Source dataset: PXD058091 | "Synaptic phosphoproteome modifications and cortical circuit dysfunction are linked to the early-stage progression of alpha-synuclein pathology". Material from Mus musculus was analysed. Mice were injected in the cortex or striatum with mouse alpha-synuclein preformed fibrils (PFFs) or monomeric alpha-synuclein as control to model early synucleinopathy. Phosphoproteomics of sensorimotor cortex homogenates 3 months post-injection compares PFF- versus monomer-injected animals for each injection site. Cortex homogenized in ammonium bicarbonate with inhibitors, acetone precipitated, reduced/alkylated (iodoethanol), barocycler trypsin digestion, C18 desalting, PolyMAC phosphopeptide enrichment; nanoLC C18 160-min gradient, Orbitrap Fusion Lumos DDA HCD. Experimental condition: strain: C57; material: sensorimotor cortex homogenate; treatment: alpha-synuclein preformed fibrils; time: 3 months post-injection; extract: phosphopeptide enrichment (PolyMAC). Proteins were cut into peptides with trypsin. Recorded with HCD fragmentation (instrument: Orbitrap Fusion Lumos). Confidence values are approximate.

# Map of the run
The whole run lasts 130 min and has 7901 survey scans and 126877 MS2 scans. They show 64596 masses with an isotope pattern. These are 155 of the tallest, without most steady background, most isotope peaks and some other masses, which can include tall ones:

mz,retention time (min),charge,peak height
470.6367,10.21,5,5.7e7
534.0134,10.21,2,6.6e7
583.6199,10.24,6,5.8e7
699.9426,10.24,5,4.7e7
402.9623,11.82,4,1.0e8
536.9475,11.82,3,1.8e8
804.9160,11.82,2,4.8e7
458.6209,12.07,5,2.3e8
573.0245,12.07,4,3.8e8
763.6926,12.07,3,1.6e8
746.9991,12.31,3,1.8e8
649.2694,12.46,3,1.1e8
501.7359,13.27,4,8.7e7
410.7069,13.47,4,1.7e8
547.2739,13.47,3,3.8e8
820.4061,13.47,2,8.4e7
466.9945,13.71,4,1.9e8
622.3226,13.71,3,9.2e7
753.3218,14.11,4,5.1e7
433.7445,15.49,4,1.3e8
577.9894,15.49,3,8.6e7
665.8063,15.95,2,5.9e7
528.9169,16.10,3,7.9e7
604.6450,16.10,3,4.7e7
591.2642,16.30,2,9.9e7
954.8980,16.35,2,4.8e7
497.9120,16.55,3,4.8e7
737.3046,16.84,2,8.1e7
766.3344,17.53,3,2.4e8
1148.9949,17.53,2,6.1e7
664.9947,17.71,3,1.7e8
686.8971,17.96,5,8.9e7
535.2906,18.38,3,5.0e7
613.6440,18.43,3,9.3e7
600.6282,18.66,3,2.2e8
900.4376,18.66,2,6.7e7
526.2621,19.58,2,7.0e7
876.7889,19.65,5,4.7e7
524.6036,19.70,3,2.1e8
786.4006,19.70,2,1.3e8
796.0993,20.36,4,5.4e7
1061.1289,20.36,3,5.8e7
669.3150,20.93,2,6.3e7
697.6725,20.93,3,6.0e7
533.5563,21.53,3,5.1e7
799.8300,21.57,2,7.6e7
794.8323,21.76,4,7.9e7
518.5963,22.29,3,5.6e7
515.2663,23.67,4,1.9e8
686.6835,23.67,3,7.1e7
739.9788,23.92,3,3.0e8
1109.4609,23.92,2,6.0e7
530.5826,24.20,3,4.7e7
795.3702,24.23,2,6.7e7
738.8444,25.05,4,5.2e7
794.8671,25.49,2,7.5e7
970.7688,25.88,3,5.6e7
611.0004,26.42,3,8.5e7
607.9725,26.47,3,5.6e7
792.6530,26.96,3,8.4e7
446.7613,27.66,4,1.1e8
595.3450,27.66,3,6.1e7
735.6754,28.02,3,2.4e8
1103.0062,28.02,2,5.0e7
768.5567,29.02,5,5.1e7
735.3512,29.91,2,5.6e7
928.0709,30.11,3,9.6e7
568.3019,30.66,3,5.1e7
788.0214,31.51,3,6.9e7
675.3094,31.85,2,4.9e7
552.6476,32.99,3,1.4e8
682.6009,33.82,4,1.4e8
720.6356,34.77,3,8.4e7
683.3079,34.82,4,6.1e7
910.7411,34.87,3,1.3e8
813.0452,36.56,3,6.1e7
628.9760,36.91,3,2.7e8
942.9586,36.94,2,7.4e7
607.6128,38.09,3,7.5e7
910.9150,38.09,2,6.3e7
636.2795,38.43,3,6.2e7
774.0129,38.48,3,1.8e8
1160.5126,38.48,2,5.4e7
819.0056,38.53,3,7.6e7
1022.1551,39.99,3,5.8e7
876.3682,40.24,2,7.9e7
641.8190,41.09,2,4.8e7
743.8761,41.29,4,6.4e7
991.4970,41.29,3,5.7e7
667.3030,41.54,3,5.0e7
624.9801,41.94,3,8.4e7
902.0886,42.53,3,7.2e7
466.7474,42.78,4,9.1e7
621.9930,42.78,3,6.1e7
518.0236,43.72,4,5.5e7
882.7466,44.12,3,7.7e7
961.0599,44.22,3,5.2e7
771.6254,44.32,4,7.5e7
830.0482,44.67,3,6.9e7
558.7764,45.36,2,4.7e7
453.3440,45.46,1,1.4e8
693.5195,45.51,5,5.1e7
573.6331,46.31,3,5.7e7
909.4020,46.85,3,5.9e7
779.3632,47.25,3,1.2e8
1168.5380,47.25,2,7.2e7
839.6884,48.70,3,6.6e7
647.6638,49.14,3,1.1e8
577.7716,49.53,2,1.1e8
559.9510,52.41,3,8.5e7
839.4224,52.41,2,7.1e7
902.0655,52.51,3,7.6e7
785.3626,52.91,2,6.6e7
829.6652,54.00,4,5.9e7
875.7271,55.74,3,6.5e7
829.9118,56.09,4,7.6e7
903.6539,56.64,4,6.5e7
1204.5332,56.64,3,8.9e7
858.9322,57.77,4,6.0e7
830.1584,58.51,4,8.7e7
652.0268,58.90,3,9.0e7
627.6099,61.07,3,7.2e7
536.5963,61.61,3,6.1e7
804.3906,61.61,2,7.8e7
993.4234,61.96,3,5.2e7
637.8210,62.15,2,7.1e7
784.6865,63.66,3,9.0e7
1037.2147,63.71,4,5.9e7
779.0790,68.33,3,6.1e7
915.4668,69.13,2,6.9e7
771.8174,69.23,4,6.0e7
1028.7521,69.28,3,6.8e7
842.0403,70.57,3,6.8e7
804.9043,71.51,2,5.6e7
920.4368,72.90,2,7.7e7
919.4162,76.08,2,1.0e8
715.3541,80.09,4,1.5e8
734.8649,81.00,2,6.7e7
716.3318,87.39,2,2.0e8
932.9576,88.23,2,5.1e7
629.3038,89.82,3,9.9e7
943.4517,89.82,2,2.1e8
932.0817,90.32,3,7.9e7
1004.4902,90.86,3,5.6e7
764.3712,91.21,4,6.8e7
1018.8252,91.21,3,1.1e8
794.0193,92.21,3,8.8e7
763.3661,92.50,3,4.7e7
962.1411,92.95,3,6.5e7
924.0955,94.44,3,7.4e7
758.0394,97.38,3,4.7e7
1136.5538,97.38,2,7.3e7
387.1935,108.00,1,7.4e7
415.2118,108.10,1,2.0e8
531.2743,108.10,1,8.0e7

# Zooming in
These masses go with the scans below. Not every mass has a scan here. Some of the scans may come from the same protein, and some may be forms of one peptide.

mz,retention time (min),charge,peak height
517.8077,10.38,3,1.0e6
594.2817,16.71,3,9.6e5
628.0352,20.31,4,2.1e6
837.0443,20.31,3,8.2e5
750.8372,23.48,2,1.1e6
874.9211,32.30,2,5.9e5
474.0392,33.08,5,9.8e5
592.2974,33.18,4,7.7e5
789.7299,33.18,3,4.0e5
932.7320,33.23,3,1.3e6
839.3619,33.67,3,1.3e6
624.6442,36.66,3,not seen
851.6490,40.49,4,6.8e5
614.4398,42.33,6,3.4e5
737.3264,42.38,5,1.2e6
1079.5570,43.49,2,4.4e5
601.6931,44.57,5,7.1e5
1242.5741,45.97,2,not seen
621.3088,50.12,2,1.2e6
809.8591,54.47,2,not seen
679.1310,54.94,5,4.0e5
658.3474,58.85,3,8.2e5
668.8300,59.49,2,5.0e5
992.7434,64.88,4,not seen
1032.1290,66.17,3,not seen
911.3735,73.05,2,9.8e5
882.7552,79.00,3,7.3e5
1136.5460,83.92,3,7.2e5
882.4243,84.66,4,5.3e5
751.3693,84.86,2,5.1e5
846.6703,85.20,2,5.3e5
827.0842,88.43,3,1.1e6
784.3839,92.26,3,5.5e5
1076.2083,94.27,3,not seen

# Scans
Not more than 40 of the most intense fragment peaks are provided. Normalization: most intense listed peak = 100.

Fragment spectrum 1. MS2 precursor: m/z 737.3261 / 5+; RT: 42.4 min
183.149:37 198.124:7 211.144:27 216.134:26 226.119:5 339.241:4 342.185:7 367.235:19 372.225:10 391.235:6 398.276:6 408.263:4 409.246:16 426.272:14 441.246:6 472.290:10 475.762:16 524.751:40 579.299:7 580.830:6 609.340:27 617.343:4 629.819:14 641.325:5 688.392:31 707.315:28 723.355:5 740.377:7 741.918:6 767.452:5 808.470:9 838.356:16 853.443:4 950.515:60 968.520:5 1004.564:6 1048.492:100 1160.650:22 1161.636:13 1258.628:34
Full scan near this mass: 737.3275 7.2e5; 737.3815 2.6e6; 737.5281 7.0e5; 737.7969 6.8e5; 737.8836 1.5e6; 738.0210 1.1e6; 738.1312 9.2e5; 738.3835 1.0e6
Annotation: 472.290 [y4]; 609.340 [y5 +H]; 641.325 [y10++]
Match: IGHHSTSDDSSAYRSVDEVNY[Phospho]WDKQDHPISR with an M+1 precursor
Confidence: 10%
Other contenders: IGHHSTSDDSSAY[Phospho]RSVDEVNYWDKQDHPISR with an M+1 precursor (10%); IGHHS[Phospho]TSDDSSAYRSVDEVNYWDKQDHPISR with an M+1 precursor (10%); IGHHSTS[Phospho]DDSSAYRSVDEVNYWDKQDHPISR with an M+1 precursor (5%)
Positional isomers that this scan does not fully resolve.

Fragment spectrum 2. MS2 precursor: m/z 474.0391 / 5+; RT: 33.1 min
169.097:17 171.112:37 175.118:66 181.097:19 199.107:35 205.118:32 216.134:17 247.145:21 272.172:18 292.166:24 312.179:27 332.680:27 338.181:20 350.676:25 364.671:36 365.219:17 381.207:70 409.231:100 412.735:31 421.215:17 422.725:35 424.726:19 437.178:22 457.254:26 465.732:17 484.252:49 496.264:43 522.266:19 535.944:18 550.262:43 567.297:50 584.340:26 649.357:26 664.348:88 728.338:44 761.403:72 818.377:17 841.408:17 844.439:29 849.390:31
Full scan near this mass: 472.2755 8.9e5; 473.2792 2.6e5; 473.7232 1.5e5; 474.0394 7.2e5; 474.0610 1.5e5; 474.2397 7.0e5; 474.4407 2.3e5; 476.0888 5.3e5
Annotation: 175.118 [y1 +R]; 312.179 [y2 +H]; 409.231 [y3 +P]; 205.118 [y3++]; 496.264 [y4 +S]; 567.297 [y5 +A]; 664.348 [y6 +P]; 332.680 [y6++]; 761.403 [y7 +P]; 381.207 [y7++]; 292.166 [b2 +KY]; 728.338 [b6]; 364.671 [b6++]; 841.408 [b7 +L]; 421.215 [b7++]; 844.439 [y8-H3PO4]; 422.725 [y8-H3PO4++]; 169.097 [internal PA]; 171.112 [internal LG]; 181.097 [internal PT-H2O]; 199.107 [internal PT]; 216.134 [internal SK]; 338.181 [internal SHL]; 437.178 [internal PDSH]; 550.262 [internal PDSHL]; 584.340 [internal PTLGSK]
Match: KYPDSHLPTLGSKT[Phospho]PPASPHR
Confidence: 95%

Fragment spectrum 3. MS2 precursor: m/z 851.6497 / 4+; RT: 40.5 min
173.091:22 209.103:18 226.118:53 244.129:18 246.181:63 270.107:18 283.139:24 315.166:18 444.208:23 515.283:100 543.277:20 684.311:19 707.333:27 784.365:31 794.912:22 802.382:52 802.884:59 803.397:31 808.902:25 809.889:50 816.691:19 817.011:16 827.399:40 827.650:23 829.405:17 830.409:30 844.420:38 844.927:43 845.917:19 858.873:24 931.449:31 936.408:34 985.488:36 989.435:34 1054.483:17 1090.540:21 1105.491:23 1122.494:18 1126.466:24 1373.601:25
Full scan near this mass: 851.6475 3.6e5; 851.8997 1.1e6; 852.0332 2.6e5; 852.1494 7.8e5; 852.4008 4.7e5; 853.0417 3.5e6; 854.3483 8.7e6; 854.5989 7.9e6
Annotation: 246.181 [y2 +VK]; 515.283 [y5 +PGD]; 858.873 [y16++]; 173.091 [b2 +AT]; 244.129 [b3 +A]; 315.166 [b4 +A]; 444.208 [b5 +E]; 543.277 [b6 +V]; 808.902 [b15++]; 844.420 [b16++ +A]; 985.488 [b19++ +PGQ]; 829.405 [y9-H3PO4]; 989.435 [y10-H3PO4]; 809.889 [y16-H3PO4++]; 226.118 [b3-H2O]; 209.103 [internal AH]; 270.107 [internal PGD]; 283.139 [internal PGQ]; 844.927 [b16++ isotope]
Match: ATAAEVLKHQEETAHAPGQPLHC[Carbamidomethyl]STGS[Phospho]PGDVK
Confidence: 65%
Other contenders: ATAAEVLKHQEETAHAPGQPLHC[Carbamidomethyl]S[Phospho]TGSPGDVK (15%); ATAAEVLKHQEETAHAPGQPLHC[Carbamidomethyl]ST[Phospho]GSPGDVK (10%)
Positional isomers that this scan does not fully resolve.

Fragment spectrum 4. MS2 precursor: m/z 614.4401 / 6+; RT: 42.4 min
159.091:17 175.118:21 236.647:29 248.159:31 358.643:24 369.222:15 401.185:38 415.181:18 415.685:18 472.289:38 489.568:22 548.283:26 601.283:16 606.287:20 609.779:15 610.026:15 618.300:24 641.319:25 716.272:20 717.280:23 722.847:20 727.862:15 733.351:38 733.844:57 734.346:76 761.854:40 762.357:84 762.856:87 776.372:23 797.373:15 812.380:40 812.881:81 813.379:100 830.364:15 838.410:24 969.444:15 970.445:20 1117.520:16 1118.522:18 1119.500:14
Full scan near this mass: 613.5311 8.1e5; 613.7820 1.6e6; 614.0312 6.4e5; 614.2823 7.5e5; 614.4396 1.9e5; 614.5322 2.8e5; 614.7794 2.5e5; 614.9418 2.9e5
Annotation: 175.118 [y1 +R]; 472.289 [y4 +PIS]; 236.647 [y4++]; 548.283 [y9++]; 641.319 [y10++ +W]; 722.847 [y11++ +Y]; 159.091 [imm W]
Match: IGHHS[Phospho]TSDDSSAYRSVDEVNYWDKQDHPISR
Confidence: 15%
Other contenders: IGHHSTS[Phospho]DDSSAYRSVDEVNYWDKQDHPISR (10%); IGHHSTSDDS[Phospho]SAYRSVDEVNYWDKQDHPISR (10%); IGHHSTSDDSS[Phospho]AYRSVDEVNYWDKQDHPISR (5%)
Positional isomers that this scan does not fully resolve.

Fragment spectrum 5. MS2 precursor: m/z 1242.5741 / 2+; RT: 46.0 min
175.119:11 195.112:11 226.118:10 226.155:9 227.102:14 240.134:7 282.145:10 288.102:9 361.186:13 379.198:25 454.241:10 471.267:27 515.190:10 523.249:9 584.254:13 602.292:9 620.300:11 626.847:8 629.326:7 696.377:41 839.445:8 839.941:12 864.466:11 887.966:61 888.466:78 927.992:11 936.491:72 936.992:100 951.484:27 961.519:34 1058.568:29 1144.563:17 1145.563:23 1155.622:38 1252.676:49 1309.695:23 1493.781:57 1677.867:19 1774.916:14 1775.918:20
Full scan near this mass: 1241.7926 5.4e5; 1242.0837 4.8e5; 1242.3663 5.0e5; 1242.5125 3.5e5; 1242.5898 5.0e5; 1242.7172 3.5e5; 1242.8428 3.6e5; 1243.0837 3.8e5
Annotation: 175.119 [y1 +R]; 471.267 [y4 +PQA]; 696.377 [y6 +PQ]; 864.466 [y8 +PA]; 961.519 [y9 +P]; 1058.568 [y10 +P]; 1155.622 [y11 +P]; 1252.676 [y12 +P]; 626.847 [y12++]; 1309.695 [y13 +G]; 1493.781 [y15 +PS]; 1677.867 [y17 +PS]; 839.445 [y17++]; 1774.916 [y18 +P]; 887.966 [y18++]; 936.491 [y19++ +P]; 288.102 [b2 +[Acetyl]-MN]; 454.241 [y4-NH3]; 515.190 [b5-H3PO4]; 195.112 [internal PP]; 226.118 [internal PQ]; 282.145 [internal PPS]; 379.198 [internal PPPS]; 523.249 [internal PPSPSG]; 839.941 [y17++ isotope]; 888.466 [y18++ isotope]; 936.992 [y19++ isotope]; 1775.918 [y18 isotope]
Match: [Acetyl]-MNSGT[Phospho]PPPSPSGPPPPPAPQPQAR
Confidence: 65%
Other contenders: [Acetyl]-MNS[Phospho]GTPPPSPSGPPPPPAPQPQAR (30%)
Positional isomers that this scan does not fully resolve.

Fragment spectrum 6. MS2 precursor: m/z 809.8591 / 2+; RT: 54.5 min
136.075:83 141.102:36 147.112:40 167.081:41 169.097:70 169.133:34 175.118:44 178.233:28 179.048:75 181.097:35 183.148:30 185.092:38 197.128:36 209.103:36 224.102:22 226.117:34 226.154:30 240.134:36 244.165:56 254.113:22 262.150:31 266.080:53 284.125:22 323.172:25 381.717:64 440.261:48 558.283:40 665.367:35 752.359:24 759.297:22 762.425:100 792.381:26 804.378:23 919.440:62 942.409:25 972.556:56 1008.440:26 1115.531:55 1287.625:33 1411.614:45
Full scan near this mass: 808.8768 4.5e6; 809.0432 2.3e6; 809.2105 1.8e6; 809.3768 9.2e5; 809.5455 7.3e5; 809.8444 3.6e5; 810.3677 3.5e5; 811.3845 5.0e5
Annotation: 175.118 [y1 +R]; 262.150 [y2 +S]; 1115.531 [y11]; 254.113 [b3-H2O]
Match: SSPC[Carbamidomethyl]APWGPNSAGSSR with an M+1 precursor
Confidence: 30%

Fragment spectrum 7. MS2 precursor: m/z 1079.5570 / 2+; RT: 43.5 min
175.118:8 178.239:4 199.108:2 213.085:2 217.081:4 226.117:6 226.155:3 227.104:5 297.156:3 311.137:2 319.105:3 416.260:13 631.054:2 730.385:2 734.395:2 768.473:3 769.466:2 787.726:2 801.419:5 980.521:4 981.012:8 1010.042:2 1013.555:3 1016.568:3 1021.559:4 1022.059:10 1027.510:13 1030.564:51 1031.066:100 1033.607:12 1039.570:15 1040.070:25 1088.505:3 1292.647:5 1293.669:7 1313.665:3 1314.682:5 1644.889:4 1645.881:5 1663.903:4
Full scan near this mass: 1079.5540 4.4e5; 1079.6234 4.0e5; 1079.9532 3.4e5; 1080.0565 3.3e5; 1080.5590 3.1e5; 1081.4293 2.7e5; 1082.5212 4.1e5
Annotation: 175.118 [y1 +R]; 416.260 [y3 +LQ]; 730.385 [y6 +QAD]; 801.419 [y7 +A]; 1027.510 [y9 +PE]; 768.473 [b6]; 1292.647 [y12-H3PO4]; 1033.607 [b9-H3PO4]; 1030.564 [precursor-H3PO4++]; 1031.066 [precursor-H3PO4++ isotope]
Match: KLQLERPVS[Phospho]PEAQADLQR
Confidence: 90%

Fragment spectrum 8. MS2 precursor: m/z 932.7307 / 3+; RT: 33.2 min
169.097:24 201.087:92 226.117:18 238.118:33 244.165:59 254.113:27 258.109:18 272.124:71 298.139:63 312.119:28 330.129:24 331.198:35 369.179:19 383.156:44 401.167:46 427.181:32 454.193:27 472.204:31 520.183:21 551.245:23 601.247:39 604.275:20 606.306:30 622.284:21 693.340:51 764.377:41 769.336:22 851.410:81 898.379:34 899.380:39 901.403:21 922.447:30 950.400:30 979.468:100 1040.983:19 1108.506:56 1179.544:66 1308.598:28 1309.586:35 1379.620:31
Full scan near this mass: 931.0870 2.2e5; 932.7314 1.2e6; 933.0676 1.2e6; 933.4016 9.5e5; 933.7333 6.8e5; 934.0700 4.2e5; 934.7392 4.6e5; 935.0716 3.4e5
Annotation: 244.165 [y2 +PK]; 331.198 [y3 +S]; 606.306 [y6 +STS]; 693.340 [y7 +S]; 764.377 [y8 +A]; 851.410 [y9 +S]; 922.447 [y10 +A]; 979.468 [y11 +G]; 1108.506 [y12 +E]; 1179.544 [y13 +A]; 1308.598 [y14 +E]; 1379.620 [y15 +A]; 201.087 [b2 +EA]; 272.124 [b3 +A]; 401.167 [b4 +E]; 472.204 [b5 +A]; 601.247 [b6 +E]; 769.336 [b8 +PA]; 898.379 [b9 +E]; 254.113 [b3-H2O]; 383.156 [b4-H2O]; 454.193 [b5-H2O]; 169.097 [internal PA]; 258.109 [internal AEG]; 298.139 [internal AEP]; 312.119 [internal EAE-H2O]; 330.129 [internal EAE]; 369.179 [internal AEPA]; 427.181 [internal EAEP]; 520.183 [internal PSS[Phospho]PA]; 899.380 [b9 isotope]
Match: EAAEAEPAEPSS[Phospho]PAAEAEGASASSTSSPK
Confidence: 75%
Other contenders: EAAEAEPAEPS[Phospho]SPAAEAEGASASSTSSPK (25%)
Positional isomers that this scan does not fully resolve.

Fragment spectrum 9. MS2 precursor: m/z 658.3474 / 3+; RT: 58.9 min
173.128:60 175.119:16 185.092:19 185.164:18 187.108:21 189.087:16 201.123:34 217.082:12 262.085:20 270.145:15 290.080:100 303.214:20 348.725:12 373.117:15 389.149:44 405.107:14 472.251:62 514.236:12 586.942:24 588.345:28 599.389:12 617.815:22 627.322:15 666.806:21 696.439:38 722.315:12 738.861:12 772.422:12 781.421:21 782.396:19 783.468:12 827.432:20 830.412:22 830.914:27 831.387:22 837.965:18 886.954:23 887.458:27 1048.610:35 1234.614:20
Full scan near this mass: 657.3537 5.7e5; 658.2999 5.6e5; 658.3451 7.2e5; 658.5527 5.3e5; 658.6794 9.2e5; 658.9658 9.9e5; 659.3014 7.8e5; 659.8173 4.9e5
Annotation: 175.119 [y1 +R]; 599.389 [y5]; 696.439 [y6 +P]; 348.725 [y6++]; 783.468 [y7 +S]; 1048.610 [y10 +PPA]; 830.412 [y15++]; 886.954 [y16++ +I]; 201.123 [b2 +SL]; 781.421 [y15-H3PO4++]; 837.965 [y16-H3PO4++]; 827.432 [b8-H3PO4]; 173.128 [a2]; 830.914 [y15++ isotope]; 887.458 [y16++ isotope]
Match: SLISNRSS[Phospho]PPASPTIIPR
Confidence: 75%
Other contenders: SLISNRS[Phospho]SPPASPTIIPR (10%)
Positional isomers that this scan does not fully resolve.

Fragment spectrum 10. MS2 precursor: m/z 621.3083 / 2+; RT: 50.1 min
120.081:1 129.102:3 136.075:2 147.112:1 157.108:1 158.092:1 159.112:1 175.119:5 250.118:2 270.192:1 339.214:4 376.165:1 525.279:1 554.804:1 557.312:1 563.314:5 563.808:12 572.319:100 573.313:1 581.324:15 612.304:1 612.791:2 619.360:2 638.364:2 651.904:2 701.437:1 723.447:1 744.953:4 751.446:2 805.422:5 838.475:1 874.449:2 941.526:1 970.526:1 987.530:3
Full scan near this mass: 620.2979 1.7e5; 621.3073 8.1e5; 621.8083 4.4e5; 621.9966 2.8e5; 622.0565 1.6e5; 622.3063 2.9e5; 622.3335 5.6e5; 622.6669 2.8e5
Annotation: 175.119 [y1 +R]; 619.360 [y5]; 805.422 [y7 +GE]; 270.192 [b2 +RL]; 157.108 [y1-H2O]; 158.092 [y1-NH3]; 376.165 [y3-NH3]; 874.449 [y8-H3PO4]; 987.530 [y9-H3PO4]; 339.214 [b3-H3PO4]; 525.279 [b5-H3PO4]; 638.364 [b6-H3PO4]; 751.446 [b7-H3PO4]; 838.475 [b8-H3PO4]; 572.319 [precursor-H3PO4++]; 612.304 [precursor-H2O++]; 612.791 [precursor-NH3++]
Match: RLS[Phospho]GELISMR
Confidence: 99%

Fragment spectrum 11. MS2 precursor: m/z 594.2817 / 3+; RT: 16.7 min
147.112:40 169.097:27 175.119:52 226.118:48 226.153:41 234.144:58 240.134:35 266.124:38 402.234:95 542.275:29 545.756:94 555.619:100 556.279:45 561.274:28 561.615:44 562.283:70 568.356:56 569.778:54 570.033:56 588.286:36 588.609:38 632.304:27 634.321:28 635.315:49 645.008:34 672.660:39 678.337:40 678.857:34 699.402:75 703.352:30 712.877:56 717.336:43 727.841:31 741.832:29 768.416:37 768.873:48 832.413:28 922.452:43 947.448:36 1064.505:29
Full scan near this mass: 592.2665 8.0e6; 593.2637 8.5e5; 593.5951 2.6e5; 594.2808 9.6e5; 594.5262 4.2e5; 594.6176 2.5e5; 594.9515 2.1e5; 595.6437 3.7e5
Annotation: 147.112 [y1 +K]; 234.144 [y2 +S]; 402.234 [y4 +PA]; 699.402 [y7 +PSL]; 1064.505 [y10 +PTS[Phospho]]; 717.336 [b7]; 768.416 [y8-H3PO4]; 240.134 [b3-NH3]; 768.873 [b16-H3PO4++]; 561.615 [precursor-H3PO4+++]; 588.609 [precursor-NH3+++]
Match: KAGGDC[Carbamidomethyl]KPTS[Phospho]PSLPASK
Confidence: 85%

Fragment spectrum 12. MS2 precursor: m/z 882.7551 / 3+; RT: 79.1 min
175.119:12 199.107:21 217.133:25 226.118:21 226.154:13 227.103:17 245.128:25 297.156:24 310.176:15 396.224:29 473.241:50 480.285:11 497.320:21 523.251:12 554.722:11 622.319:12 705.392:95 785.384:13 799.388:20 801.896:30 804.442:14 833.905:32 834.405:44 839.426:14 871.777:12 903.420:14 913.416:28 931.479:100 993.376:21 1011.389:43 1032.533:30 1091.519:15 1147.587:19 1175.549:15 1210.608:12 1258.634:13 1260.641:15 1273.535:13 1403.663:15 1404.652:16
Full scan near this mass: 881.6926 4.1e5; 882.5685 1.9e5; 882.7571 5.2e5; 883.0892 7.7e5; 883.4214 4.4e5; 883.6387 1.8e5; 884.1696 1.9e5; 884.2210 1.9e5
Annotation: 310.176 [y2 +YK]; 480.285 [y4 +AV]; 705.392 [y7 +PGA]; 931.479 [y9 +PE]; 1032.533 [y10 +T]; 1260.641 [y12 +DL]; 1273.535 [b13]; 622.319 [y12-NH3++]; 1011.389 [b11-H2O]; 554.722 [b12-H2O++]; 1175.549 [b13-H3PO4]; 1403.663 [b15-H3PO4]; 226.118 [internal PGA]; 297.156 [internal PGAA]; 396.224 [internal PGAAV]; 473.241 [internal PFLD]; 523.251 [internal PEPGAA]
Match: RVSGGSGSSSS[Phospho]PFLDLTPEPGAAVYK
Confidence: 25%
Other contenders: RVSGGSGS[Phospho]SSSPFLDLTPEPGAAVYK (15%); RVSGGS[Phospho]GSSSSPFLDLTPEPGAAVYK (15%); RVSGGSGSS[Phospho]SSPFLDLTPEPGAAVYK (15%)
Positional isomers that this scan does not fully resolve.

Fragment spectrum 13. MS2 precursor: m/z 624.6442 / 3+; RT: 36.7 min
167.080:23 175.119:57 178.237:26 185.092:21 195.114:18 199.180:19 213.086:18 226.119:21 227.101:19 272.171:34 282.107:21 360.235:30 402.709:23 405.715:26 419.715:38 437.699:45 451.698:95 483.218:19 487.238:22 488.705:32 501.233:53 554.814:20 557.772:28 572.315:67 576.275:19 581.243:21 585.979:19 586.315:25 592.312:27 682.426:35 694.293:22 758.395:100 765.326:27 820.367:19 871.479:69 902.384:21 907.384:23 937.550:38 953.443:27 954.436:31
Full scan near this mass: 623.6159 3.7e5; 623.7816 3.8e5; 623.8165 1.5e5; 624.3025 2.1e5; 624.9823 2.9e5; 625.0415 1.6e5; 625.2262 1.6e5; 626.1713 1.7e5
Annotation: 175.119 [y1 +R]; 360.235 [y3 +GK]; 572.315 [y5 +PD]; 758.395 [y6 +W]; 871.479 [y7 +I]; 765.326 [b6]; 902.384 [b7 +H]; 451.698 [b7++]; 501.233 [b8++ +V]; 557.772 [b9++ +I]; 402.709 [b7-H3PO4++]; 185.092 [internal PD-CO]; 213.086 [internal PD]
Match: VRS[Phospho]QVDHVIWPDGKR
Confidence: 90%

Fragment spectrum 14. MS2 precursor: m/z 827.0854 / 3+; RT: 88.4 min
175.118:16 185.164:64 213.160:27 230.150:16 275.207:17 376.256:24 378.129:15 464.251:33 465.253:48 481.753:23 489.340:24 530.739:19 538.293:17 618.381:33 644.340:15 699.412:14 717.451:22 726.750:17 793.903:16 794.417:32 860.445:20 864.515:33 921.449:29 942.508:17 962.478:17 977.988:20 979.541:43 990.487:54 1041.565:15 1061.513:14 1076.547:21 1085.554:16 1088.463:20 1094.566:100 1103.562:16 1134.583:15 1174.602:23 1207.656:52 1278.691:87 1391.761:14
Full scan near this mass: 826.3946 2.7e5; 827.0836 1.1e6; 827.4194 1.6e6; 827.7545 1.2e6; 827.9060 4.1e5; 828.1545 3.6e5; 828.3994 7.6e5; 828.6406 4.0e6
Annotation: 275.207 [y2 +KK]; 376.256 [y3 +T]; 489.340 [y4 +L]; 618.381 [y5 +E]; 717.451 [y6 +V]; 864.515 [y7 +F]; 979.541 [y8 +D]; 1094.566 [y9 +D]; 1207.656 [y10 +L]; 1278.691 [y11 +A]; 1391.761 [y12 +I]; 942.508 [y16++]; 213.160 [b2 +LV]; 1088.463 [b9]; 1134.583 [y20-H3PO4++]; 990.487 [b9-H3PO4]; 1103.562 [b10-H3PO4]; 1174.602 [b11-H3PO4]; 185.164 [a2]; 794.417 [precursor-H3PO4+++]; 230.150 [internal TK]; 378.129 [internal DDF]
Match: LVS[Phospho]SESKNYIALDDFVELTKK
Confidence: 55%
Other contenders: LVSS[Phospho]ESKNYIALDDFVELTKK (40%)
Positional isomers that this scan does not fully resolve.

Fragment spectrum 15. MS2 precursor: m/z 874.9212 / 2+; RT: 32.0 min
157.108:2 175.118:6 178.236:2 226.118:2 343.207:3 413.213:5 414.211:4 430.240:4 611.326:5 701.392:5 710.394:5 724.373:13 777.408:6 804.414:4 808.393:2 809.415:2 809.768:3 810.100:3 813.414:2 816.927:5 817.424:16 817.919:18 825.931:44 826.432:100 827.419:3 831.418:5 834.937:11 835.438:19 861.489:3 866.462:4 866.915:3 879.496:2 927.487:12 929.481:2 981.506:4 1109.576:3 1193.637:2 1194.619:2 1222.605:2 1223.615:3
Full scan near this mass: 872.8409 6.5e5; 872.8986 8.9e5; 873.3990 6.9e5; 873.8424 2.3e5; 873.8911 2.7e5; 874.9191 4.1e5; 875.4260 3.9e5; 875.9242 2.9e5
Annotation: 175.118 [y1 +R]; 430.240 [y4 +PAS]; 701.392 [y7 +GTL]; 927.487 [y9 +PE]; 414.211 [b3 +RQE]; 157.108 [y1-H2O]; 413.213 [y4-NH3]; 813.414 [y8-NH3]; 724.373 [b6-H3PO4]; 825.931 [precursor-H3PO4++]
Match: RQEQLS[Phospho]PEGTLPASR
Confidence: 90%

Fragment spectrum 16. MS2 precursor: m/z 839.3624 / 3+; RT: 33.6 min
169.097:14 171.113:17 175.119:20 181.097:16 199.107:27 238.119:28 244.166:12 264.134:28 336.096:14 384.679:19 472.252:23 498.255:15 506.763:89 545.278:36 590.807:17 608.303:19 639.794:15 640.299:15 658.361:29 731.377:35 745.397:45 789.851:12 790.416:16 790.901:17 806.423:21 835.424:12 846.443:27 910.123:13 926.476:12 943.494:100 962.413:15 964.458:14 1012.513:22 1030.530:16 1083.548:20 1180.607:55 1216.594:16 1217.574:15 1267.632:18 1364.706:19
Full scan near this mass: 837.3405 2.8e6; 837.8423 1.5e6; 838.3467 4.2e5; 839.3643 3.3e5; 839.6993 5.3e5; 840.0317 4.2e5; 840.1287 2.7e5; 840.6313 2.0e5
Annotation: 175.119 [y1 +R]; 545.278 [y5]; 658.361 [y6 +L]; 745.397 [y7 +S]; 846.443 [y8 +T]; 943.494 [y9 +P]; 472.252 [y9++]; 639.794 [y12++ +PAS[Phospho]]; 926.476 [y9-NH3]; 1012.513 [y10-H3PO4]; 506.763 [y10-H3PO4++]; 1083.548 [y11-H3PO4]; 1180.607 [y12-H3PO4]; 590.807 [y12-H3PO4++]; 1267.632 [y13-H3PO4]; 731.377 [y15-H3PO4++]; 169.097 [internal AP]; 171.113 [internal PT-CO]; 181.097 [internal PT-H2O]; 199.107 [internal PT]; 336.096 [internal PAS[Phospho]]; 640.299 [y12++ isotope]
Match: AAPTTSSSSS[Phospho]PPSPAS[Phospho]PTSLNQGAR
Confidence: 35%
Other contenders: AAPTTS[Phospho]SSSSPPSPAS[Phospho]PTSLNQGAR (15%); AAPTTSS[Phospho]SSSPPSPAS[Phospho]PTSLNQGAR (10%); AAPTTSSS[Phospho]SSPPSPAS[Phospho]PTSLNQGAR (10%)
Positional isomers that this scan does not fully resolve.

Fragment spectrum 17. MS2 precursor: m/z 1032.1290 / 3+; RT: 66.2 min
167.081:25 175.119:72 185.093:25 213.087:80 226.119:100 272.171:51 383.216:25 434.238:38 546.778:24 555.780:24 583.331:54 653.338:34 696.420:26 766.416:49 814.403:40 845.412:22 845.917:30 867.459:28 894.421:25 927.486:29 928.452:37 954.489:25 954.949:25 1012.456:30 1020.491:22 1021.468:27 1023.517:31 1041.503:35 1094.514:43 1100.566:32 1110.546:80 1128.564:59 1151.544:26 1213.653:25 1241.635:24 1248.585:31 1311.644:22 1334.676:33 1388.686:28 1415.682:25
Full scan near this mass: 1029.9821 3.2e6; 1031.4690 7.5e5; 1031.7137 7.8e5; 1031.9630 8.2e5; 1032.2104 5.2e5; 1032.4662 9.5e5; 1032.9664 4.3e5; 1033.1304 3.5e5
Annotation: none made
Match: not identified

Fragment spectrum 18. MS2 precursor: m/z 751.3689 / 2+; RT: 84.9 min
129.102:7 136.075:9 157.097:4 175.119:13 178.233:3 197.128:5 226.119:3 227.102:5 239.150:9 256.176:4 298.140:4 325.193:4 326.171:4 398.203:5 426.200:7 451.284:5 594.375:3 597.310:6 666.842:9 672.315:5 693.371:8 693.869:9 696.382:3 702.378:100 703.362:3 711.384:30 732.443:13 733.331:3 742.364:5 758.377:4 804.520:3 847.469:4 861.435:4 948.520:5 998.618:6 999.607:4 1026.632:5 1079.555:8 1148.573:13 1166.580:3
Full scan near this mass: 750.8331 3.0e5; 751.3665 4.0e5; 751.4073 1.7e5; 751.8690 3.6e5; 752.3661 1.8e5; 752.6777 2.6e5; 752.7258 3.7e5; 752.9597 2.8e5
Annotation: 175.119 [y1 +R]; 732.443 [y6]; 847.469 [y7 +D]; 948.520 [y8 +T]; 1079.555 [y9 +M]; 256.176 [b2 +VR]; 1148.573 [y10-H3PO4]; 239.150 [b2-NH3]; 672.315 [b6-H3PO4]; 702.378 [precursor-H3PO4++]; 742.364 [precursor-H2O++]
Match: VRS[Phospho]MTDVLTMLR
Confidence: 99%

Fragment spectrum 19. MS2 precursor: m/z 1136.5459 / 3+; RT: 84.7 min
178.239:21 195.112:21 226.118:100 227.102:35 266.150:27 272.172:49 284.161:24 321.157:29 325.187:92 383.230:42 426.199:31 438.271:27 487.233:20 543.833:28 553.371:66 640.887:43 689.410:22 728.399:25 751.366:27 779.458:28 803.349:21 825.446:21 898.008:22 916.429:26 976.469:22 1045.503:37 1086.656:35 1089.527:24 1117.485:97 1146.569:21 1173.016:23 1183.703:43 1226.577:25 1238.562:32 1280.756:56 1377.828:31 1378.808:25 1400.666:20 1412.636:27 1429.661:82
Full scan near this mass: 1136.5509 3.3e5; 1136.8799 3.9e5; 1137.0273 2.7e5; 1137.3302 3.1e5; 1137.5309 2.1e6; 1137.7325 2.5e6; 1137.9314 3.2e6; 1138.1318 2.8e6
Annotation: 553.371 [y5]; 779.458 [y7 +PE]; 1086.656 [y10 +PPL]; 543.833 [y10++]; 1183.703 [y11 +P]; 1280.756 [y12 +P]; 640.887 [y12++]; 1377.828 [y13 +P]; 689.410 [y13++]; 487.233 [b4]; 1045.503 [b10]; 438.271 [y8-NH3++]; 898.008 [y18-H3PO4++]
Match: YSVHSIDTAATSTT[Phospho]PPGS[Phospho]PPPPPPLPEPPVLK
Confidence: 45%
Other contenders: YSVHSIDTAATS[Phospho]TTPPGS[Phospho]PPPPPPLPEPPVLK (15%); YSVHSIDTAATST[Phospho]TPPGS[Phospho]PPPPPPLPEPPVLK (10%); YSVHSIDTAAT[Phospho]STTPPGS[Phospho]PPPPPPLPEPPVLK (5%)
Positional isomers that this scan does not fully resolve.

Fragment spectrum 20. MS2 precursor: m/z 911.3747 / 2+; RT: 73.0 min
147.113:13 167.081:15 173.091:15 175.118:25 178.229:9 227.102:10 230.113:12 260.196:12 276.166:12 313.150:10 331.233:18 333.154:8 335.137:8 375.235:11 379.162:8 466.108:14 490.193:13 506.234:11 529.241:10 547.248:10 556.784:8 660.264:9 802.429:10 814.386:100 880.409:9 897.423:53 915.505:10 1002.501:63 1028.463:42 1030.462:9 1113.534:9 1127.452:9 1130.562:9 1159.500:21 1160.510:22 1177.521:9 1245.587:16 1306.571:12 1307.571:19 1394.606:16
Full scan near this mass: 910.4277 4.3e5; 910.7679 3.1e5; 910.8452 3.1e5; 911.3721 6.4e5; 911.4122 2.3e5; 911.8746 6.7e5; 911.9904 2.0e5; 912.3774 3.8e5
Annotation: 175.118 [y1 +R]; 276.166 [y2 +T]; 375.235 [y3 +V]; 814.386 [y6 +PY[Phospho]V]; 173.091 [b2 +TA]; 230.113 [b3 +G]; 897.423 [y7-H3PO4]; 1028.463 [y8-H3PO4]; 1159.500 [y9-H3PO4]; 1306.571 [y10-H3PO4]; 313.150 [b4-H2O]; 547.248 [b6-H2O]; 1160.510 [y9-H3PO4 isotope]; 1307.571 [y10-H3PO4 isotope]
Match: TAGTSFMMT[Phospho]PY[Phospho]VVTR
Confidence: 99%

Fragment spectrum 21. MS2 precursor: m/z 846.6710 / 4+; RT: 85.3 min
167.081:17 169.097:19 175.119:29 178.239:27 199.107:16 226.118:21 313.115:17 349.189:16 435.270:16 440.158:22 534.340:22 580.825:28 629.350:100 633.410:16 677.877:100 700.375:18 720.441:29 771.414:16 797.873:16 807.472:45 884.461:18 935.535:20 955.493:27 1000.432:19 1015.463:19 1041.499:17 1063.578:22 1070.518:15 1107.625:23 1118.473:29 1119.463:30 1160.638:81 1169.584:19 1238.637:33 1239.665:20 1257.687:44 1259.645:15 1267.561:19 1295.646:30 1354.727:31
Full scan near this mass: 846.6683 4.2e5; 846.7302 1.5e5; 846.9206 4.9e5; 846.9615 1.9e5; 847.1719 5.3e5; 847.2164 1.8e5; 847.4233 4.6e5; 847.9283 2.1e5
Annotation: 175.119 [y1 +R]; 435.270 [y3 +IF]; 534.340 [y4 +V]; 633.410 [y5 +V]; 720.441 [y6 +S]; 807.472 [y7 +S]; 935.535 [y8 +Q]; 1063.578 [y10 +GA]; 1160.638 [y11 +P]; 580.825 [y11++]; 1257.687 [y12 +P]; 629.350 [y12++]; 1354.727 [y13 +P]; 677.877 [y13++]; 169.097 [b2 +AP]; 700.375 [b7]; 771.414 [b8 +A]; 955.493 [b10 +PS]; 1238.637 [b12 +PW]; 1295.646 [b13 +G]; 1015.463 [b20++]; 1239.665 [y12-H2O]; 199.107 [internal PT]; 226.118 [internal QP]; 349.189 [internal PPPG]
Match: APPSPHIAPSPWGPSS[Phospho]PTGQPPPGAQSSVVIFR
Confidence: 70%
Other contenders: APPSPHIAPSPWGPS[Phospho]SPTGQPPPGAQSSVVIFR (20%); APPSPHIAPSPWGPSSPT[Phospho]GQPPPGAQSSVVIFR (10%)
Positional isomers that this scan does not fully resolve.

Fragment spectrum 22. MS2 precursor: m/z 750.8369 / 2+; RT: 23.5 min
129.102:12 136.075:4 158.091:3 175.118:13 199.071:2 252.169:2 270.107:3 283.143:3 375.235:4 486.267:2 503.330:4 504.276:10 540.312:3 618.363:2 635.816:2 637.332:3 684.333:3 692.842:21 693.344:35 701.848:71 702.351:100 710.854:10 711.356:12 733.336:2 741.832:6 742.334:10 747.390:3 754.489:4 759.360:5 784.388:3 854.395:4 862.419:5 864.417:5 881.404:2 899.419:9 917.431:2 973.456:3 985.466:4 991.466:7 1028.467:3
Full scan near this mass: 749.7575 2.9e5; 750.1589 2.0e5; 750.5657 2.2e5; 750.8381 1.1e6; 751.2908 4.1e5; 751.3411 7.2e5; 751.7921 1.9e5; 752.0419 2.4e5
Annotation: 175.118 [y1 +R]; 375.235 [y3 +SL]; 504.276 [y4 +E]; 158.091 [y1-NH3]; 486.267 [y4-H2O]; 759.360 [y7-H3PO4]; 637.332 [y12-H3PO4++]; 199.071 [b2-H2O]; 270.107 [b3-H2O]; 784.388 [b8-H3PO4]; 899.419 [b9-H3PO4]; 1028.467 [b10-H3PO4]; 701.848 [precursor-H3PO4++]; 741.832 [precursor-H2O++]; 742.334 [precursor-NH3++]; 702.351 [precursor-H3PO4++ isotope]
Match: ESALSRAS[Phospho]DESLR
Confidence: 75%
Other contenders: ESALS[Phospho]RASDESLR (15%); ES[Phospho]ALSRASDESLR (10%)
Positional isomers that this scan does not fully resolve.

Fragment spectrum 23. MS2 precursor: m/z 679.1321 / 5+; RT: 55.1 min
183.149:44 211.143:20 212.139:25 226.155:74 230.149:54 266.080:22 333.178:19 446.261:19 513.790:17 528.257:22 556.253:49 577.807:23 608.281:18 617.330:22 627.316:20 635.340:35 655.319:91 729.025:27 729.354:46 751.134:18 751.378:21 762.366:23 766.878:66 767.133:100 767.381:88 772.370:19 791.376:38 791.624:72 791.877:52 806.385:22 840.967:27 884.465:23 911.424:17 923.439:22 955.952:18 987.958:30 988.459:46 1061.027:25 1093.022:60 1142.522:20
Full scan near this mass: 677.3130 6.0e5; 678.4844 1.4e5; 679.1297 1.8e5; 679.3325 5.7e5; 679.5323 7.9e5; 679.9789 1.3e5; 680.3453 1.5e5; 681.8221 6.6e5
Annotation: 333.178 [y3 +GEK]; 446.261 [y4 +I]; 230.149 [b2 +TK]; 884.465 [b8]; 923.439 [y15-H3PO4++]; 987.958 [y16-H3PO4++]; 1093.022 [y18-H3PO4++]; 212.139 [b2-H2O]; 767.381 [b7-H2O]; 556.253 [internal PSSHF]; 655.319 [internal PSSHFV]; 988.459 [y16-H3PO4++ isotope]
Match: TKPSSHFVPKPIEVC[Carbamidomethyl]M[Oxidation]YREPS[Phospho]LHEIGEK
Confidence: 90%

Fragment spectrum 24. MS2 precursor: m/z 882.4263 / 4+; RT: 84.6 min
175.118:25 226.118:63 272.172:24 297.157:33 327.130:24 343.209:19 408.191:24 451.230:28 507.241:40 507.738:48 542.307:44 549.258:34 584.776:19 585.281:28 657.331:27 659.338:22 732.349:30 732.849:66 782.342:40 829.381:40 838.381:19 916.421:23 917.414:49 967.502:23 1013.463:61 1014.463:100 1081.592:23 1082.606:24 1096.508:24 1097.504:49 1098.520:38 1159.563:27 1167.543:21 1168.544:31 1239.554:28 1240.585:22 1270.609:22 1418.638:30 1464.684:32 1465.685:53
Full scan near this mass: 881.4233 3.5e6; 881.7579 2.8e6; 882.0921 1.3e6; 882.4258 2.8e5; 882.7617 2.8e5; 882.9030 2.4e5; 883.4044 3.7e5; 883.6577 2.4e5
Annotation: 175.118 [y1 +R]; 272.172 [y2 +P]; 1097.504 [b11]; 549.258 [b11++]; 1168.544 [b12 +A]; 584.776 [b12++]; 1464.684 [b31-H2O++]; 226.118 [internal PGA]; 585.281 [b12++ isotope]
Match: ELPGAKPSDDSAVPLTS[Phospho]LAGEAVGASEGTSAGNHPR with an M+1 precursor
Confidence: 30%
Other contenders: ELPGAKPSDDSAVPLT[Phospho]SLAGEAVGASEGTSAGNHPR with an M+1 precursor (15%); ELPGAKPSDDSAVPLTSLAGEAVGASEGTS[Phospho]AGNHPR with an M+1 precursor (10%)
Positional isomers that this scan does not fully resolve.

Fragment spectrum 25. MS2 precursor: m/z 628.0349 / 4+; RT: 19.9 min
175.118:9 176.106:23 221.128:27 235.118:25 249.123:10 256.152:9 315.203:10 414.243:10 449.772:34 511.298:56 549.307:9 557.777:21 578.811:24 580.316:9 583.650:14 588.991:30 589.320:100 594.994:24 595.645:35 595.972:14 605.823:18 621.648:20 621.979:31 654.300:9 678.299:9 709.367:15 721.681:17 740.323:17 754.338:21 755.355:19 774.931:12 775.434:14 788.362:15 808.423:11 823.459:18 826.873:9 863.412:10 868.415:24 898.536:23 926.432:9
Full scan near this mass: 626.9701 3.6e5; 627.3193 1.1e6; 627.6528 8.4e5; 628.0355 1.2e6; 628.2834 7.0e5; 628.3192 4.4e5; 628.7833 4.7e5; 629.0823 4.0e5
Annotation: 175.118 [y1 +R]; 414.243 [y4 +PAA]; 511.298 [y5 +P]; 256.152 [y5++]; 678.299 [y6 +S[Phospho]]; 754.338 [y20+++]; 249.123 [b2 +FT]; 580.316 [y6-H3PO4]; 709.367 [y7-H3PO4]; 808.423 [y8-H3PO4]; 863.412 [y16-H3PO4++]; 221.128 [a2]
Match: FTSVNHDAKEEC[Carbamidomethyl]GKVES[Phospho]PPAAR
Confidence: 90%

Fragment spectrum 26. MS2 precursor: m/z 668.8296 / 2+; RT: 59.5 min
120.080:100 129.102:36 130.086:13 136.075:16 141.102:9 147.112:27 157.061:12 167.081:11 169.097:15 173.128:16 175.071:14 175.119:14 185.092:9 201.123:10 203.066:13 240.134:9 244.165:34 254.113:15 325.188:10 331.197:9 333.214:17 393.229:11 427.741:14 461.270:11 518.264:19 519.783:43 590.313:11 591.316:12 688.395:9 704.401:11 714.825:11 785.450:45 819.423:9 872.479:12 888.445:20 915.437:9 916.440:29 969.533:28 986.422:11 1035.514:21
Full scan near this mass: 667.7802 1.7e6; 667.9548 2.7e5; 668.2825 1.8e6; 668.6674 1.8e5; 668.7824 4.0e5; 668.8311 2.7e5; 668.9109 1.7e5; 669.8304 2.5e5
Annotation: 175.119 [y1 +R]; 688.395 [y6]; 785.450 [y7 +P]; 393.229 [y7++]; 872.479 [y8 +S]; 969.533 [y9 +P]; 201.123 [b2 +SI]; 427.741 [y8-H2O++]; 519.783 [y10-H3PO4++]; 173.128 [a2]
Match: SIS[Phospho]PSPSAILER
Confidence: 99%

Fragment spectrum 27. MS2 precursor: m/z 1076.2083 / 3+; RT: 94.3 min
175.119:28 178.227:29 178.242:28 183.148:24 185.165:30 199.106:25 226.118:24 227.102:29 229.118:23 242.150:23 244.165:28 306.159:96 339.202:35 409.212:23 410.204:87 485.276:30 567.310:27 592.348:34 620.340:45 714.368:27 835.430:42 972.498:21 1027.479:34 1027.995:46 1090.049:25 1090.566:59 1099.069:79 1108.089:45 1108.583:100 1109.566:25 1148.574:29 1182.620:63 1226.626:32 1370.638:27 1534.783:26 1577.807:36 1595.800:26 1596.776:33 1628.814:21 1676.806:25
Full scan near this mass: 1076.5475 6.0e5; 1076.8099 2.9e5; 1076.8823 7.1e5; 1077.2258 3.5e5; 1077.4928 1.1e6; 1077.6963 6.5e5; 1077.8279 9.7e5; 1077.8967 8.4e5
Annotation: 175.119 [y1 +R]; 306.159 [y2 +M]; 835.430 [y7]; 972.498 [y8 +H]; 1182.620 [y10 +PI]; 409.212 [y7-H2O++]; 1577.807 [y15-H3PO4]; 1099.069 [y21-H3PO4++]; 339.202 [b4-H2O]; 567.310 [b6-H2O]; 714.368 [b7-H2O]; 1108.583 [b11-H2O]; 185.165 [a2]; 226.118 [internal QP]; 229.118 [internal VE]; 410.204 [internal PPSQ]; 620.340 [internal PPSQPL]
Match: VLGSVEFSLPPSQPLPAGTS[Phospho]PIHTSLLDMR
Confidence: 40%
Other contenders: VLGS[Phospho]VEFSLPPSQPLPAGTSPIHTSLLDMR (5%)
Positional isomers that this scan does not fully resolve.

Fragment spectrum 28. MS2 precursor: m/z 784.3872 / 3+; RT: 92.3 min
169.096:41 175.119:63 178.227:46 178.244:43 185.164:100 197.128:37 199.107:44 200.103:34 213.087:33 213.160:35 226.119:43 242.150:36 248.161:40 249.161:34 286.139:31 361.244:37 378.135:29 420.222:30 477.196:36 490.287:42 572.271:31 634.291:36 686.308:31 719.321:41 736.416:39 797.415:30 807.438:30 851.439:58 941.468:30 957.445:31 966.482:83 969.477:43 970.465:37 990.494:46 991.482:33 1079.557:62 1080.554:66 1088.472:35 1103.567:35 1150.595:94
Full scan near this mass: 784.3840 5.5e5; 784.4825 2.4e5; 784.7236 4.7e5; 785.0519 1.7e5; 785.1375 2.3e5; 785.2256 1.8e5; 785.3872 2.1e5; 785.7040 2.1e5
Annotation: 248.161 [y2 +TK]; 361.244 [y3 +L]; 490.287 [y4 +E]; 736.416 [y6 +FV]; 851.439 [y7 +D]; 966.482 [y8 +D]; 1079.557 [y9 +L]; 1150.595 [y10 +A]; 213.160 [b2 +LV]; 1088.472 [b9]; 990.494 [b9-H3PO4]; 1103.567 [b10-H3PO4]; 185.164 [a2]; 477.196 [internal DDFV]; 1080.554 [y9 isotope]
Match: LVSS[Phospho]ESKNYIALDDFVELTK
Confidence: 40%
Other contenders: LVS[Phospho]SESKNYIALDDFVELTK (35%); LVSSES[Phospho]KNYIALDDFVELTK (25%)
Positional isomers that this scan does not fully resolve.

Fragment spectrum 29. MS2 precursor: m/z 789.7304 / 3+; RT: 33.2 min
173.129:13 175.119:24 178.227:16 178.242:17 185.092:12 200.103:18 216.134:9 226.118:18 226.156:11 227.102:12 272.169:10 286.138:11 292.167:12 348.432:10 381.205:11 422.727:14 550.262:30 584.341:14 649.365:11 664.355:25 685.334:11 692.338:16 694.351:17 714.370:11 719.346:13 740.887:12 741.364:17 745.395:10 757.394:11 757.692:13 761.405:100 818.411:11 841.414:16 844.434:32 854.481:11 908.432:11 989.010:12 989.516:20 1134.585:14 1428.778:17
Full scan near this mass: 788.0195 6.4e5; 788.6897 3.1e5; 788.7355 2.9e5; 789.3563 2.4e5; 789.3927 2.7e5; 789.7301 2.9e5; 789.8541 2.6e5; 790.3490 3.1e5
Annotation: 175.119 [y1 +R]; 664.355 [y6]; 761.405 [y7 +P]; 381.205 [y7++]; 692.338 [y19+++]; 292.167 [b2 +KY]; 841.414 [b7]; 844.434 [y8-H3PO4]; 422.727 [y8-H3PO4++]; 989.010 [y19-H3PO4++]; 1134.585 [b10-H2O]; 550.262 [internal PDSHL]; 584.341 [internal PTLGSK]; 989.516 [y19-H3PO4++ isotope]
Match: KYPDSHLPTLGSKT[Phospho]PPASPHR with an M+1 precursor
Confidence: 80%

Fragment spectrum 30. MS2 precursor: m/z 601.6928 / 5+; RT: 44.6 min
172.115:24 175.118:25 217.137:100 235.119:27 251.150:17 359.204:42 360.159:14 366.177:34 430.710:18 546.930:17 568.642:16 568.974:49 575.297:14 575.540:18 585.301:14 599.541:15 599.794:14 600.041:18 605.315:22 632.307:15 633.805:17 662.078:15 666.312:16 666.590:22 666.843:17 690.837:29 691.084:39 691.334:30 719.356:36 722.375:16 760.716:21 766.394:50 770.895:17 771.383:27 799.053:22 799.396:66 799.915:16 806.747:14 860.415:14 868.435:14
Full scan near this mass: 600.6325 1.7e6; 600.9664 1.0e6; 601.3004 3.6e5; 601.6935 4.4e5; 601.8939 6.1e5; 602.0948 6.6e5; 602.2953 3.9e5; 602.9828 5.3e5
Annotation: 175.118 [y1 +R]; 359.204 [y3 +PS]; 546.930 [y14+++]; 799.053 [y21+++]; 360.159 [b3 +MID]; 605.315 [y11-H3PO4++]; 722.375 [y13-H3PO4++]; 217.137 [a2]; 366.177 [internal DLH]
Match: MIDLHPHLNTHGPPHTLQPDRAS[Phospho]PSR
Confidence: 65%
Other contenders: MIDLHPHLNTHGPPHT[Phospho]LQPDRASPSR (20%)
Positional isomers that this scan does not fully resolve.

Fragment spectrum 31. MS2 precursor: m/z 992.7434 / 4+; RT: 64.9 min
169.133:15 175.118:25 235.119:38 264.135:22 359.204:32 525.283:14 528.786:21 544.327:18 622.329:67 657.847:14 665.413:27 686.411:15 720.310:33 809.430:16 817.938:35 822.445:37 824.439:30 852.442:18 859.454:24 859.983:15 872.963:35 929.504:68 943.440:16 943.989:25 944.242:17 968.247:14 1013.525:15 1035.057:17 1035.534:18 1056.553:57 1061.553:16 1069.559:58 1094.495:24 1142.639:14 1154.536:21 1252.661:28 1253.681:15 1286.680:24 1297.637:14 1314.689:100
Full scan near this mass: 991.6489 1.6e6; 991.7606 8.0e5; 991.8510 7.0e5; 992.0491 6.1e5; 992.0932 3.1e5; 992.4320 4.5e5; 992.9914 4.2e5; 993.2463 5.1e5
Annotation: 175.118 [y1 +R]; 359.204 [y3 +PS]; 720.310 [y6 +PPS[Phospho]]; 1154.536 [y10]; 1314.689 [b14]; 657.847 [b14++]; 872.963 [b18++]; 929.504 [b19++ +I]; 1035.057 [b21++ +PN]; 525.283 [y5-H3PO4]; 622.329 [y6-H3PO4]; 822.445 [y8-H3PO4]; 1056.553 [y10-H3PO4]; 528.786 [y10-H3PO4++]; 817.938 [y16-H3PO4++]; 1069.559 [b22-H3PO4++]; 968.247 [precursor-H3PO4++++]; 235.119 [internal HP]; 544.327 [internal PPHVI]
Match: GDGLVAPRPGSVAHPPHVIPNS[Phospho]PPSTPVPHSLPPS[Phospho]PSR
Confidence: 85%

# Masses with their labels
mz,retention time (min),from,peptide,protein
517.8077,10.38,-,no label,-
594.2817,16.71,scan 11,KAGGDC[Carbamidomethyl]KPTS[Phospho]PSLPASK,Skt
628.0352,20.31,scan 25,FTSVNHDAKEEC[Carbamidomethyl]GKVES[Phospho]PPAAR,Pja1
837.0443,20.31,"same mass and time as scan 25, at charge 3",FTSVNHDAKEEC[Carbamidomethyl]GKVES[Phospho]PPAAR,Pja1
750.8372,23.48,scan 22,ESALSRAS[Phospho]DESLR (site uncertain),Slc20a2
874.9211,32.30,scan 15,RQEQLS[Phospho]PEGTLPASR,Skt
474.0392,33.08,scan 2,KYPDSHLPTLGSKT[Phospho]PPASPHR,Skt
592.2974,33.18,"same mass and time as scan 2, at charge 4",KYPDSHLPTLGSKT[Phospho]PPASPHR,Skt
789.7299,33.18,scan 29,KYPDSHLPTLGSKT[Phospho]PPASPHR with an M+1 precursor (uncertain),"Skt, if the peptide is right"
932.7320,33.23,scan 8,EAAEAEPAEPSS[Phospho]PAAEAEGASASSTSSPK (site uncertain),Marcks
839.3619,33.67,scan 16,AAPTTSSSSS[Phospho]PPSPAS[Phospho]PTSLNQGAR (only a guess),"Skt, if the peptide is right"
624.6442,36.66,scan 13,VRS[Phospho]QVDHVIWPDGKR,Ahcyl1 (or a close relative)
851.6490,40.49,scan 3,ATAAEVLKHQEETAHAPGQPLHC[Carbamidomethyl]STGS[Phospho]PGDVK (site uncertain),Skt
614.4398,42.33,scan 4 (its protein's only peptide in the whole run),IGHHS[Phospho]TSDDSSAYRSVDEVNYWDKQDHPISR (only a guess),"Bckdha, if the peptide is right (rests on one peptide)"
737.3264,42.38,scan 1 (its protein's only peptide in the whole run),IGHHSTSDDSSAYRSVDEVNY[Phospho]WDKQDHPISR with an M+1 precursor (only a guess),"Bckdha, if the peptide is right (rests on one peptide)"
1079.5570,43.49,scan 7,KLQLERPVS[Phospho]PEAQADLQR,Nhsl3
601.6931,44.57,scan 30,MIDLHPHLNTHGPPHTLQPDRAS[Phospho]PSR (site uncertain),Skt
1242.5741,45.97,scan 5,[Acetyl]-MNSGT[Phospho]PPPSPSGPPPPPAPQPQAR (site uncertain),Wfs1
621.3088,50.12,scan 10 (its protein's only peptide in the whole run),RLS[Phospho]GELISMR,Kcnk12 (rests on one peptide)
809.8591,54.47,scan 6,SSPC[Carbamidomethyl]APWGPNSAGSSR with an M+1 precursor (only a guess),-
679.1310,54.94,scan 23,TKPSSHFVPKPIEVC[Carbamidomethyl]M[Oxidation]YREPS[Phospho]LHEIGEK,Fgf12
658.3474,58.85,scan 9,SLISNRSS[Phospho]PPASPTIIPR (site uncertain),Map3k9
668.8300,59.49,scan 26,SIS[Phospho]PSPSAILER,Skt
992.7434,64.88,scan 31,GDGLVAPRPGSVAHPPHVIPNS[Phospho]PPSTPVPHSLPPS[Phospho]PSR,Skt
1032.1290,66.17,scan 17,no label,-
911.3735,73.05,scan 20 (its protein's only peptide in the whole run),TAGTSFMMT[Phospho]PY[Phospho]VVTR,Mapk8 (or a close relative) (rests on one peptide)
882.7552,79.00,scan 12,RVSGGSGSSSS[Phospho]PFLDLTPEPGAAVYK (only a guess),"Psd, if the peptide is right"
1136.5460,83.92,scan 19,YSVHSIDTAATSTT[Phospho]PPGS[Phospho]PPPPPPLPEPPVLK (only a guess),"Dido1, if the peptide is right"
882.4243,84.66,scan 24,ELPGAKPSDDSAVPLTS[Phospho]LAGEAVGASEGTSAGNHPR with an M+1 precursor (only a guess),"Slc20a2, if the peptide is right"
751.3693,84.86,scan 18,VRS[Phospho]MTDVLTMLR,Skt
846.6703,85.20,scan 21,APPSPHIAPSPWGPSS[Phospho]PTGQPPPGAQSSVVIFR (site uncertain),Psd
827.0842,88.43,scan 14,LVS[Phospho]SESKNYIALDDFVELTKK (site uncertain),Wfs1
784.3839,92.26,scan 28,LVSS[Phospho]ESKNYIALDDFVELTK (site uncertain),Wfs1
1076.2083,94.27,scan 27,VLGSVEFSLPPSQPLPAGTS[Phospho]PIHTSLLDMR (only a guess),"Skt, if the peptide is right"

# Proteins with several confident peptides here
- Scans 2, 3, 11, 15, 18, 26, 30 and 31: 8 peptides of Sickle tail protein (Skt, A2AQ25). These scans cover residues 292-329, 359-370, 457-477, 483-508, 807-818, 843-874, 1642-1656 and 1787-1803 of its 1946 residues. Scans 16, 27 and 29 may belong here too.
- Scans 5, 14 and 28: 3 peptides of Wolframin (Wfs1, P56695). These scans cover residues 1-24 and 234-254 of its 890 residues.